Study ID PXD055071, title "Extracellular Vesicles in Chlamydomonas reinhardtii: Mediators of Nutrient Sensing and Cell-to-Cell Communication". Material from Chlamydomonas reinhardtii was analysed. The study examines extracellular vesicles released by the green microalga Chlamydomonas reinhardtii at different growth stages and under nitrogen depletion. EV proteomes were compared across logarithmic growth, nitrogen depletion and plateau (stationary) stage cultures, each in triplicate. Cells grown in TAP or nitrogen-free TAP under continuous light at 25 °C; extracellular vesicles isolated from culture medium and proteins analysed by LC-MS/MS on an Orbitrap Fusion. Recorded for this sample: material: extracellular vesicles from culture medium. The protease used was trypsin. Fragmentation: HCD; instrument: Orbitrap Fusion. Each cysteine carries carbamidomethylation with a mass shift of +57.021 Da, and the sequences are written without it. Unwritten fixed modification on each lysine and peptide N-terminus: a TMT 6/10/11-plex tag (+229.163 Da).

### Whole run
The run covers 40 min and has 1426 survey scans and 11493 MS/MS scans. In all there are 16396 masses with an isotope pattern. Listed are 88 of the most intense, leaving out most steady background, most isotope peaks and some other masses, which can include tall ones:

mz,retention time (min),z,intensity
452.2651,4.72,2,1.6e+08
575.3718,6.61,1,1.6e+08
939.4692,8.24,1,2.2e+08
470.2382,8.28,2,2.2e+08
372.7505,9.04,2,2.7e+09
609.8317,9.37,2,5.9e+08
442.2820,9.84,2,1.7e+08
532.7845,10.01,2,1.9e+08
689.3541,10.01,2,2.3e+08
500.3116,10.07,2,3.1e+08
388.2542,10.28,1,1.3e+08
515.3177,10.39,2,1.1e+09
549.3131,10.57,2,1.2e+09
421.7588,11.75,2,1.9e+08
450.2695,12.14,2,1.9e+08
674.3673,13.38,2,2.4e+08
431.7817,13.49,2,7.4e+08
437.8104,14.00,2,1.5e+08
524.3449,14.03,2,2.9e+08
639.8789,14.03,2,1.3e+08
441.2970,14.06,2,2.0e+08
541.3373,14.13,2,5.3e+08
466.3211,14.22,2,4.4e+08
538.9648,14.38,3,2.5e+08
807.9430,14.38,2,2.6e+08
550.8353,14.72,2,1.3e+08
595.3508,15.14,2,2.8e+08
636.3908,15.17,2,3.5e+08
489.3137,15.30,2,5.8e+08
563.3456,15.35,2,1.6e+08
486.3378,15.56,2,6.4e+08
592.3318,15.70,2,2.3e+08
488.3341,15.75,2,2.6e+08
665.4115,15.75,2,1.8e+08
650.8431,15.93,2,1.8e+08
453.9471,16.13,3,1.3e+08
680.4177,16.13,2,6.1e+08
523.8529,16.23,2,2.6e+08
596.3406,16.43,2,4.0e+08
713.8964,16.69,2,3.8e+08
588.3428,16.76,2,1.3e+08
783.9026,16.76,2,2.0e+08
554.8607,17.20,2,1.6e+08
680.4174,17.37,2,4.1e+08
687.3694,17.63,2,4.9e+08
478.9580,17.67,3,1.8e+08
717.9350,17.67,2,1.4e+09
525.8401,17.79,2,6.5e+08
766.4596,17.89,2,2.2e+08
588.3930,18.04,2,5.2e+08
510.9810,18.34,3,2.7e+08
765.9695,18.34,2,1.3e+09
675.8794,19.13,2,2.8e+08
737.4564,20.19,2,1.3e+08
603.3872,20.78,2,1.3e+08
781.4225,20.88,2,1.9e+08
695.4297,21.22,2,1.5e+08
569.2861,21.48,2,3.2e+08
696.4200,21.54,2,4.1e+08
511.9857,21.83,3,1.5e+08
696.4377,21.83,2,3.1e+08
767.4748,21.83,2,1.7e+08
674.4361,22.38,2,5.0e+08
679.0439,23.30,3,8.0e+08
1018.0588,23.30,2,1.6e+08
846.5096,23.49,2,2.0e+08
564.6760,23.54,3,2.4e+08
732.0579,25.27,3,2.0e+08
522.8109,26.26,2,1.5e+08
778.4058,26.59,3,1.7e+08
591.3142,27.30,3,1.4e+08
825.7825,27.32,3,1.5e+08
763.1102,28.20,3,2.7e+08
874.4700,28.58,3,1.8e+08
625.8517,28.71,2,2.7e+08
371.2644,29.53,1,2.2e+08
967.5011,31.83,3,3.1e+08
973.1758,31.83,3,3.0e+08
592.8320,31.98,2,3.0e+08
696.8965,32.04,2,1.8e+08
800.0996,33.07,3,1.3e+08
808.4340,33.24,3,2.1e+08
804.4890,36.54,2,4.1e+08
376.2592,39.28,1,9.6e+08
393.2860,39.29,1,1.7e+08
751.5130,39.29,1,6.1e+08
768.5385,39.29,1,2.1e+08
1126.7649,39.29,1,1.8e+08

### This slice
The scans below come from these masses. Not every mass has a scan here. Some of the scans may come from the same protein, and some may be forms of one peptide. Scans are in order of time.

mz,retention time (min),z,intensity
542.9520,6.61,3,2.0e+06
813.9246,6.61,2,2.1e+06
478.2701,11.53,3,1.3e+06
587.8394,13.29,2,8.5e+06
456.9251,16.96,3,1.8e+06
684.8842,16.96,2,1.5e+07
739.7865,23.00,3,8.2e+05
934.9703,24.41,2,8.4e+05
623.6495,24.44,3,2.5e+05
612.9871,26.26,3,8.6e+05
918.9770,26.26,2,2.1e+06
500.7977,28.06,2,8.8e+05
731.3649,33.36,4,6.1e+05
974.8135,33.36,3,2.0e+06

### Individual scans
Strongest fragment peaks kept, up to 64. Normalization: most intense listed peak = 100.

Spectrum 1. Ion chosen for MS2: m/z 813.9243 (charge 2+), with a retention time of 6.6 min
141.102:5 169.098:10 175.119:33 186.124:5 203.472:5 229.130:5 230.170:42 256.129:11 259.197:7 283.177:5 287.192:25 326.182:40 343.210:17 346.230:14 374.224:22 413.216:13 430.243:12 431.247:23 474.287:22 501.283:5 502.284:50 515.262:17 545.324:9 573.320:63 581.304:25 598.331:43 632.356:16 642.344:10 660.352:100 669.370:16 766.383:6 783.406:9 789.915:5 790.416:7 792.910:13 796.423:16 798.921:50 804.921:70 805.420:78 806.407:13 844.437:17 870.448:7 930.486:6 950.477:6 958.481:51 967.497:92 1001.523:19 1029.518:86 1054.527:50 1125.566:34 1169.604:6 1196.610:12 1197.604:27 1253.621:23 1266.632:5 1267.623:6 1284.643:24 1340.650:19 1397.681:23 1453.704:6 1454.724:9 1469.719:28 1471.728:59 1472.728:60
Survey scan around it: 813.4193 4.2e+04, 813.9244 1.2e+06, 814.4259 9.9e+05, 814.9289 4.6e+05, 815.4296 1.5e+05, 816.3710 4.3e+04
What it could be:
#1 GSGAASPSNAPASPAR (99%)
Protein: Fibrocystin-L (CHLRE_07g340450v5, A0A2K3DKH4)
Matched peaks: int AP-CO at 141.10; int AP at 169.10; y1 at 175.12; y2-NH3 at 229.13; whole tag at 230.17; int ASP at 256.13; a1 at 259.20; b1 at 287.19; y3-NH3 at 326.18; y3 at 343.21; a2 at 346.23; b2 at 374.22; y4-NH3 at 413.22; y4 at 430.24; b3 at 431.25; a4 at 474.29; y5 at 501.28; b4 at 502.28; a5 at 545.32; b5 at 573.32; y6-NH3 at 581.30; y6 at 598.33; a6 at 632.36; b6-H2O at 642.34; b6 at 660.35; y7 at 669.37; y8-NH3 at 766.38; y8 at 783.41; precursor-H2O(2+) at 804.92; precursor-H2O(2+) M+1 at 805.42; b8 at 844.44; y9 at 870.45; a9 at 930.49; y10-NH3 at 950.48; b9 at 958.48; y10 at 967.50; a10 at 1001.52; b10 at 1029.52; y11 at 1054.53; y12 at 1125.57; y13 at 1196.61; b12 at 1197.60; y14 at 1253.62; b13-H2O at 1266.63; b13-NH3 at 1267.62; b13 at 1284.64; y15 at 1340.65

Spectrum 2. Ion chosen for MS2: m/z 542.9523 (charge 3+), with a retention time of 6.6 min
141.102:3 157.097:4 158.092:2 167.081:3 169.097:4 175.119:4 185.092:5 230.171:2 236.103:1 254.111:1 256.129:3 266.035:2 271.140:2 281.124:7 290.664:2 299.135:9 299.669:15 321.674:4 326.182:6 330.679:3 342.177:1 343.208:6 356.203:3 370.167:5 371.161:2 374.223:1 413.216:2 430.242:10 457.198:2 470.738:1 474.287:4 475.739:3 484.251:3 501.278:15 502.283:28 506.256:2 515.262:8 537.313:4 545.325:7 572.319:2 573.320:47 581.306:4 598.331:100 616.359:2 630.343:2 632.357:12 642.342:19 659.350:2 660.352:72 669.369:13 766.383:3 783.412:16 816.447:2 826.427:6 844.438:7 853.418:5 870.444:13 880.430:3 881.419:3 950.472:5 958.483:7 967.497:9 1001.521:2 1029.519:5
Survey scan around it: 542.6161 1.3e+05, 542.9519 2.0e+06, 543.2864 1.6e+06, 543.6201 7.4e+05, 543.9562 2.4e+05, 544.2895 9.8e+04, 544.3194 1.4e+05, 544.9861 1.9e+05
The same neutral mass as scan 1, in a different charge state and at about the same time. The peaks in common include scan 1's y3, y4, y5, y6, y7, y8, y9 and y10.
What it could be:
#1 GSGAASPSNAPASPAR (99%)
Protein: Fibrocystin-L (CHLRE_07g340450v5, A0A2K3DKH4)
Matched peaks: int AP-CO at 141.10; int SP-CO at 157.10; y1-NH3 at 158.09; int SP-H2O at 167.08; int AP at 169.10; y1 at 175.12; int SP at 185.09; whole tag at 230.17; int ASP at 256.13; int PSN-H2O at 281.12; y6-H2O(2+) at 290.66; int PSN at 299.14; y6(2+) at 299.67; y3-NH3 at 326.18; y3 at 343.21; b2 at 374.22; y4-NH3 at 413.22; y4 at 430.24; a4 at 474.29; y10-NH3(2+) at 475.74; y10(2+) at 484.25; y5 at 501.28; b4 at 502.28; a5 at 545.33; b5 at 573.32; y6-NH3 at 581.31; y6 at 598.33; a6 at 632.36; b6-H2O at 642.34; b6 at 660.35; y7 at 669.37; y8-NH3 at 766.38; y8 at 783.41; a8 at 816.45; b8-H2O at 826.43; b8 at 844.44; y9-NH3 at 853.42; y9 at 870.44; y10-NH3 at 950.47; b9 at 958.48; y10 at 967.50; a10 at 1001.52; b10 at 1029.52

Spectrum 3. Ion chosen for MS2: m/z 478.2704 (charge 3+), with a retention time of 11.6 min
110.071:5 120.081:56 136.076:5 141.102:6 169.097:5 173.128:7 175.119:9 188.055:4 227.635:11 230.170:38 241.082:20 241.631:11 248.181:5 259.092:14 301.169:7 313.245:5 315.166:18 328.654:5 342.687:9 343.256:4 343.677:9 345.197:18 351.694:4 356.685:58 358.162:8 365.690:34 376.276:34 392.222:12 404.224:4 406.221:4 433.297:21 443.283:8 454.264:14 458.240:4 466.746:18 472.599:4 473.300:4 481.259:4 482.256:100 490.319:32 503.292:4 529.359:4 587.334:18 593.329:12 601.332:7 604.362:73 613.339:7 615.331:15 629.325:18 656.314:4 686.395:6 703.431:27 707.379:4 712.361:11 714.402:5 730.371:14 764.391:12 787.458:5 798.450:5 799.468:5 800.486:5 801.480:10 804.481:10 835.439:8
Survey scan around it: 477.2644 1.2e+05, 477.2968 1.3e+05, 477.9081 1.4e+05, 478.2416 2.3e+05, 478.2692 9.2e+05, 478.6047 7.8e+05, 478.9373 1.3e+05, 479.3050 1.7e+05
What it could be:
#1 DHFTVNNK (99%)
Protein: Fibrocystin-L (CHLRE_07g340450v5, A0A2K3DKH4)
Matched peaks: imm(H) at 110.07; imm(F) at 120.08; whole tag at 230.17; b2(2+) at 241.63; b3(2+) at 315.17; b1 at 345.20; b4-H2O(2+) at 356.69; b4(2+) at 365.69; y1 at 376.28; b5-H2O(2+) at 406.22; a2 at 454.26; precursor-NH3(3+) at 472.60; b2 at 482.26; y2 at 490.32; y3-NH3 at 587.33; a3 at 601.33; y3 at 604.36; b3 at 629.33; y4 at 703.43; b4-H2O at 712.36; b4 at 730.37; y5-NH3 at 787.46; y5 at 804.48

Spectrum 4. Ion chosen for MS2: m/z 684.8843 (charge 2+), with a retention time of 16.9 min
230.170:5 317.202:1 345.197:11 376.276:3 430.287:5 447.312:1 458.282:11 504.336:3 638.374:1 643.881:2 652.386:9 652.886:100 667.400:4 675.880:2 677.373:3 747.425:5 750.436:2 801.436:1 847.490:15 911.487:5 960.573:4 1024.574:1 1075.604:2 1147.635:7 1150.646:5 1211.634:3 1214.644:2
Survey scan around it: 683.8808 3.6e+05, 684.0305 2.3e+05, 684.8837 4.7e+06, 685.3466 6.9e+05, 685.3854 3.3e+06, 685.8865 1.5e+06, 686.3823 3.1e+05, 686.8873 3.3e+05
What it could be:
#1 DLPM[Oxidation]YGAK (99%)
Protein: Fibrocystin-L (CHLRE_07g340450v5, A0A2K3DKH4)
Matched peaks: whole tag at 230.17; a1 at 317.20; b1 at 345.20; y1 at 376.28; a2 at 430.29; y2 at 447.31; b2 at 458.28; y3 at 504.34; b4-CH4SO at 638.37; precursor-CH4SO(2+) at 652.89; y4 at 667.40; precursor-H2O(2+) at 675.88; y5-CH4SO at 750.44; b5-CH4SO at 801.44; y6-CH4SO at 847.49; y6 at 911.49; y7-CH4SO at 960.57; y7 at 1024.57

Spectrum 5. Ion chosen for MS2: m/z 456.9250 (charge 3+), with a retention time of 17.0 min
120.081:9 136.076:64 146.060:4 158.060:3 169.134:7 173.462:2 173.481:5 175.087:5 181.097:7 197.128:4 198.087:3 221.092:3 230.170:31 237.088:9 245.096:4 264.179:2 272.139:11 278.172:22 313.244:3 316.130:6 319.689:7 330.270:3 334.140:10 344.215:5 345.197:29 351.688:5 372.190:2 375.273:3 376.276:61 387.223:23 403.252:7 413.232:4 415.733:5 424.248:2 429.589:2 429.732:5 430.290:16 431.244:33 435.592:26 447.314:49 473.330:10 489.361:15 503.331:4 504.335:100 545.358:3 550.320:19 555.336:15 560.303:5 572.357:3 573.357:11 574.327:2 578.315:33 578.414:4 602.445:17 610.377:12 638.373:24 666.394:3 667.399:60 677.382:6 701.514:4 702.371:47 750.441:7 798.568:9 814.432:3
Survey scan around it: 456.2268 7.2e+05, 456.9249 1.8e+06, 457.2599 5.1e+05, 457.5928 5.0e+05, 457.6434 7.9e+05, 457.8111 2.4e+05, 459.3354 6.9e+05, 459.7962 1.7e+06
Same neutral mass as scan 4, at another charge and at about the same time. Shared peaks include that scan's b1, y1, y2, y3 and y4.
What it could be:
#1 DLPM[Oxidation]YGAK (99%)
Protein: Fibrocystin-L (CHLRE_07g340450v5, A0A2K3DKH4)
Matched peaks: imm(Y) at 136.08; int YG at 221.09; whole tag at 230.17; int PM[Oxidation] at 245.10; b1 at 345.20; y1 at 376.28; a2 at 430.29; precursor-CH4SO(3+) at 435.59; y2 at 447.31; y3 at 504.34; b3 at 555.34; b4-CH4SO at 638.37; y4 at 667.40; b4 at 702.37; y5-CH4SO at 750.44; y5 at 814.43

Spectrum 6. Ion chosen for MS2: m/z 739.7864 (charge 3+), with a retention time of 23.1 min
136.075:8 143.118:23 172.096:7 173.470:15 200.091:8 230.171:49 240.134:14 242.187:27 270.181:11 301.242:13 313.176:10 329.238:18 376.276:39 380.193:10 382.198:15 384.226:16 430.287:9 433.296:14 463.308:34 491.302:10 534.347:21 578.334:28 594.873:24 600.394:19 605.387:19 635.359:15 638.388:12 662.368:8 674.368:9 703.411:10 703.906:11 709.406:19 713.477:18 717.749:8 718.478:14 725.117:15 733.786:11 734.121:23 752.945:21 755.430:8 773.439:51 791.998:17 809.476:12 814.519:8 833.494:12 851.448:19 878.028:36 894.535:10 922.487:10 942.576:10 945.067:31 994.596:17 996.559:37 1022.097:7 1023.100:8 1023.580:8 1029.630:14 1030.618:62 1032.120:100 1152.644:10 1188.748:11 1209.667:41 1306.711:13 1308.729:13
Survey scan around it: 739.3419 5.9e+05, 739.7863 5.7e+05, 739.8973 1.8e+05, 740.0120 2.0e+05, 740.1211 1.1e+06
What it could be:
#1 VTGLITQSPVKGDSK (99%)
Protein: Fibrocystin-L (CHLRE_07g340450v5, A0A2K3DKH4)
Matched peaks: whole tag at 230.17; a1 at 301.24; b1 at 329.24; y1 at 376.28; b2 at 430.29; y2 at 463.31; y3 at 578.33; y7(2+) at 594.87; b4 at 600.39; y4 at 635.36; y8(2+) at 638.39; b5 at 713.48; precursor-H2O(3+) at 733.79; precursor-NH3(3+) at 734.12; y10(2+) at 752.95; b11(2+) at 792.00; y11(2+) at 809.48; b6 at 814.52; b13(2+) at 878.03; y13(2+) at 894.54; b7 at 942.58; y14(2+) at 945.07; b8 at 1029.63; y7 at 1188.75

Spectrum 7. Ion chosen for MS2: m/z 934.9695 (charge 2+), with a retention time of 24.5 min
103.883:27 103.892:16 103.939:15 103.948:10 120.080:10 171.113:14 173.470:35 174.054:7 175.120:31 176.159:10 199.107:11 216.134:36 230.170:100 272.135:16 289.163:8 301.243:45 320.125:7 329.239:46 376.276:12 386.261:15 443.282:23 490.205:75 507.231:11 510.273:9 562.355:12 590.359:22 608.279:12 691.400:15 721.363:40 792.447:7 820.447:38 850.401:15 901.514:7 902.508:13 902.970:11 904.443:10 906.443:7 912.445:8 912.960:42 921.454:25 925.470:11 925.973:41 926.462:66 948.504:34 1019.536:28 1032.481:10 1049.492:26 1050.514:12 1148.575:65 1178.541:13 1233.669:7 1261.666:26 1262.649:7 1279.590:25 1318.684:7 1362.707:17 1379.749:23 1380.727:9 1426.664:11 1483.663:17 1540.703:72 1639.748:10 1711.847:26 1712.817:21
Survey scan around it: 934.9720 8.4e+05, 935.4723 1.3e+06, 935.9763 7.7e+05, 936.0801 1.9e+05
What it could be:
#1 VGGFTEQAELTW[Dioxidation]NR (90%)
Protein: Fibrocystin-L (CHLRE_07g340450v5, A0A2K3DKH4)
Matched peaks: imm(F) at 120.08; y1 at 175.12; whole tag at 230.17; y2-NH3 at 272.14; y2 at 289.16; a1 at 301.24; int TW[Dioxidation] at 320.13; b1 at 329.24; b2 at 386.26; b3 at 443.28; y3-NH3 at 490.21; y3 at 507.23; a4 at 562.36; b4 at 590.36; y4 at 608.28; b5 at 691.40; y5 at 721.36; a6 at 792.45; b6 at 820.45; y6 at 850.40; y7 at 921.45; precursor-H2O(2+) at 925.97; precursor-NH3(2+) at 926.46; b7 at 948.50; b8 at 1019.54; y8-NH3 at 1032.48; y8 at 1049.49; b9 at 1148.58; y9 at 1178.54; a10 at 1233.67; b10 at 1261.67; y10 at 1279.59; b11 at 1362.71; y11 at 1426.66; y12 at 1483.66; y13 at 1540.70

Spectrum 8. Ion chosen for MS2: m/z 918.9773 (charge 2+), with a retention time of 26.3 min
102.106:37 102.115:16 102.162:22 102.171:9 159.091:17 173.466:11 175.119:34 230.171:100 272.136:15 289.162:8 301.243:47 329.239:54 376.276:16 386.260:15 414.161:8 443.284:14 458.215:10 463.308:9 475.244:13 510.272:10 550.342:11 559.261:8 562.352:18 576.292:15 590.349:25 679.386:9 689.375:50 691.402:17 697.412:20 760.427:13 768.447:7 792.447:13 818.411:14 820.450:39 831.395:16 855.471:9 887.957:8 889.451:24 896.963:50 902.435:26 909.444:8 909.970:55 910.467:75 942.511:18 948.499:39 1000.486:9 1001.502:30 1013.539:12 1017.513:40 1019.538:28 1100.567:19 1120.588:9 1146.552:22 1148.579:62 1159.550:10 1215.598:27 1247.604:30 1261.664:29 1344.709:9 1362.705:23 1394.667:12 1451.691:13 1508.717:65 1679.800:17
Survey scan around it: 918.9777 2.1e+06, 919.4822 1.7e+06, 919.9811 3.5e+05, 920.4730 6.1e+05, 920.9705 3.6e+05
Relative to scan 7, the neutral mass is about 31.98 Da lighter. Recurring here: scan 7's b6, b7, b8, b9, b10, b11, y1 and y2. Moved by the same mass: that scan's y3 to 475.24, y4 to 576.29, y5 to 689.38, y6 to 818.41, y7 to 889.45.
What it could be:
#1 VGGFTEQAELTWNR (99%)
Protein: Fibrocystin-L (CHLRE_07g340450v5, A0A2K3DKH4)
Matched peaks: imm(W) at 159.09; y1 at 175.12; whole tag at 230.17; y2-NH3 at 272.14; y2 at 289.16; a1 at 301.24; b1 at 329.24; b2 at 386.26; b3 at 443.28; y3-NH3 at 458.22; y3 at 475.24; y4-NH3 at 559.26; a4 at 562.35; y4 at 576.29; b4 at 590.35; y5 at 689.38; b5 at 691.40; a6 at 792.45; y6 at 818.41; b6 at 820.45; y7 at 889.45; precursor-H2O(2+) at 909.97; precursor-NH3(2+) at 910.47; b7 at 948.50; y8-NH3 at 1000.49; y8 at 1017.51; b8 at 1019.54; a9 at 1120.59; y9 at 1146.55; b9 at 1148.58; y10 at 1247.60; b10 at 1261.66; b11-H2O at 1344.71; b11 at 1362.71; y11 at 1394.67; y12 at 1451.69; y13 at 1508.72

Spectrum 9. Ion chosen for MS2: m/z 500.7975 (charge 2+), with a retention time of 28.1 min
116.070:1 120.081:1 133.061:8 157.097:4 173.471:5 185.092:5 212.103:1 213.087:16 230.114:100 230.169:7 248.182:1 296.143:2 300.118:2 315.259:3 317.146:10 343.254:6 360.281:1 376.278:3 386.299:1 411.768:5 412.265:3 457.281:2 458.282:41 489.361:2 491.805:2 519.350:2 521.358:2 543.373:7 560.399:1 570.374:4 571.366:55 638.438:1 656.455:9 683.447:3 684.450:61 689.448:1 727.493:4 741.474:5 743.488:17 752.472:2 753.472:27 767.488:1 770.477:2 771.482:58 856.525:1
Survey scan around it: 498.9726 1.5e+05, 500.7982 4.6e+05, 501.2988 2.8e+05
What it could be:
#1 LDLLSPN (99%)
Protein: Fibrocystin-L (CHLRE_07g340450v5, A0A2K3DKH4)
Matched peaks: y1 at 133.06; int SP-CO at 157.10; int SP at 185.09; y2-H2O at 212.10; y2-NH3 at 213.09; y2 at 230.11; whole tag at 230.17; y3-NH3 at 300.12; a1 at 315.26; y3 at 317.15; b1 at 343.25; b2 at 458.28; a3 at 543.37; b3 at 571.37; a4 at 656.46; b4 at 684.45; a5 at 743.49; b5-H2O at 753.47; b5 at 771.48

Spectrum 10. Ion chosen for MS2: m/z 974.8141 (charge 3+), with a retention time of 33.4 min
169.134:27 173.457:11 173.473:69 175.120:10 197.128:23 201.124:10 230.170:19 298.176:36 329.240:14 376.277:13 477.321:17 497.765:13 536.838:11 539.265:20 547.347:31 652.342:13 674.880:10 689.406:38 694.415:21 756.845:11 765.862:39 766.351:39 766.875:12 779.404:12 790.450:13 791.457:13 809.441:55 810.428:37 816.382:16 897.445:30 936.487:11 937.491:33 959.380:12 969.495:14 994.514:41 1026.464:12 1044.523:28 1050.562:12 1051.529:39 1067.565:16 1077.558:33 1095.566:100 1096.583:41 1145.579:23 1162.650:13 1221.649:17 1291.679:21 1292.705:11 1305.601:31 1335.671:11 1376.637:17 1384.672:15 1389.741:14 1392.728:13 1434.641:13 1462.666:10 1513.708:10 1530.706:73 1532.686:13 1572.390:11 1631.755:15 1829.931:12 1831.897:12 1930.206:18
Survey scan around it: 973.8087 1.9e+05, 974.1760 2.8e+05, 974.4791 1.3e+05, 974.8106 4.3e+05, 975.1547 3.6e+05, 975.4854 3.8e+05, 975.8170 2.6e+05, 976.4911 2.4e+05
What it could be:
#1 VFAFDQGTPVTPGACTFSSAINSYR (99%)
Protein: Fibrocystin-L (CHLRE_07g340450v5, A0A2K3DKH4)
Matched peaks: int PV-CO at 169.13; y1 at 175.12; int PV at 197.13; int VT at 201.12; whole tag at 230.17; int TPV at 298.18; b1 at 329.24; y4 at 539.27; b3 at 547.35; y5 at 652.34; b4 at 694.42; y14-H2O(2+) at 756.85; y14(2+) at 765.86; b5 at 809.44; y15(2+) at 816.38; y8 at 897.45; b6 at 937.49; b7 at 994.51; y9 at 1044.52; b8-H2O at 1077.56; b8 at 1095.57; y10 at 1145.58; b10 at 1291.68; y11 at 1305.60; y12 at 1376.64; b11 at 1392.73; y14 at 1530.71; y15 at 1631.76

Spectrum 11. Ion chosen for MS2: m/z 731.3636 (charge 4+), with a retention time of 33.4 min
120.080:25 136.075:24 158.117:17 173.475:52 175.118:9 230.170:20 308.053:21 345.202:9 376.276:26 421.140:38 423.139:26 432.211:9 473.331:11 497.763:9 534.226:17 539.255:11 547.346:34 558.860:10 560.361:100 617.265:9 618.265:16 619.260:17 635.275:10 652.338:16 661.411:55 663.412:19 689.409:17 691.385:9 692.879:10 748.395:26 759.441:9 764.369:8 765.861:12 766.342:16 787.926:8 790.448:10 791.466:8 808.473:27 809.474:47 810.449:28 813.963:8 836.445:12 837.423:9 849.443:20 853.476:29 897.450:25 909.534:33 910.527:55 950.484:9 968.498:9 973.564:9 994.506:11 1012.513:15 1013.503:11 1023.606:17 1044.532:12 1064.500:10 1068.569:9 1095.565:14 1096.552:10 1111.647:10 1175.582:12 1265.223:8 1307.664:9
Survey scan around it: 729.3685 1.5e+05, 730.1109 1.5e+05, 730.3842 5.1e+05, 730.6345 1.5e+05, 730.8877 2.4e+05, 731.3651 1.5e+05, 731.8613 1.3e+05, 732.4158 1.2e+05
Same neutral mass as scan 10, in a different charge state and at about the same time. Shared peaks include that scan's b7, b8, y1, y4, y5, y8, y9 and y14(2+).
What it could be:
#1 VFAFDQGTPVTPGACTFSSAINSYR (90%)
Protein: Fibrocystin-L (CHLRE_07g340450v5, A0A2K3DKH4)
Matched peaks: imm(F) at 120.08; imm(Y) at 136.08; y1 at 175.12; whole tag at 230.17; y4 at 539.26; b3 at 547.35; y5 at 652.34; y14(2+) at 765.86; y8 at 897.45; b7 at 994.51; y9 at 1044.53; b8 at 1095.57; b9-NH3 at 1175.58

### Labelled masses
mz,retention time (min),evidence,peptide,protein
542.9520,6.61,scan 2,GSGAASPSNAPASPAR,Fibrocystin-L (A0A2K3DKH4)
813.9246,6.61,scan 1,GSGAASPSNAPASPAR,Fibrocystin-L (A0A2K3DKH4)
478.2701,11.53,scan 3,DHFTVNNK,Fibrocystin-L (A0A2K3DKH4)
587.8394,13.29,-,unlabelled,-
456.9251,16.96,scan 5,DLPM[Oxidation]YGAK,Fibrocystin-L (A0A2K3DKH4)
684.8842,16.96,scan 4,DLPM[Oxidation]YGAK,Fibrocystin-L (A0A2K3DKH4)
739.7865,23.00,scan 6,VTGLITQSPVKGDSK,Fibrocystin-L (A0A2K3DKH4)
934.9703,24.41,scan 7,VGGFTEQAELTW[Dioxidation]NR,Fibrocystin-L (A0A2K3DKH4)
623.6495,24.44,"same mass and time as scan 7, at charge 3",VGGFTEQAELTW[Dioxidation]NR,Fibrocystin-L (A0A2K3DKH4)
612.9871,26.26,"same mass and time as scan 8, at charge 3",VGGFTEQAELTWNR,Fibrocystin-L (A0A2K3DKH4)
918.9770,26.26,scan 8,VGGFTEQAELTWNR,Fibrocystin-L (A0A2K3DKH4)
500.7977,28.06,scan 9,LDLLSPN,Fibrocystin-L (A0A2K3DKH4)
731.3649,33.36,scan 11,VFAFDQGTPVTPGACTFSSAINSYR,Fibrocystin-L (A0A2K3DKH4)
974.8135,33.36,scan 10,VFAFDQGTPVTPGACTFSSAINSYR,Fibrocystin-L (A0A2K3DKH4)

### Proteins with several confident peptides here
- Scans 1, 2, 3, 4, 5, 6, 7, 8, 9, 10 and 11: 7 peptides of Fibrocystin-L (CHLRE_07g340450v5, A0A2K3DKH4). These scans cover residues 2406-2413, 2854-2868, 3072-3078, 3092-3099, 3673-3686, 3886-3910 and 4750-4765 of its 4952 residues.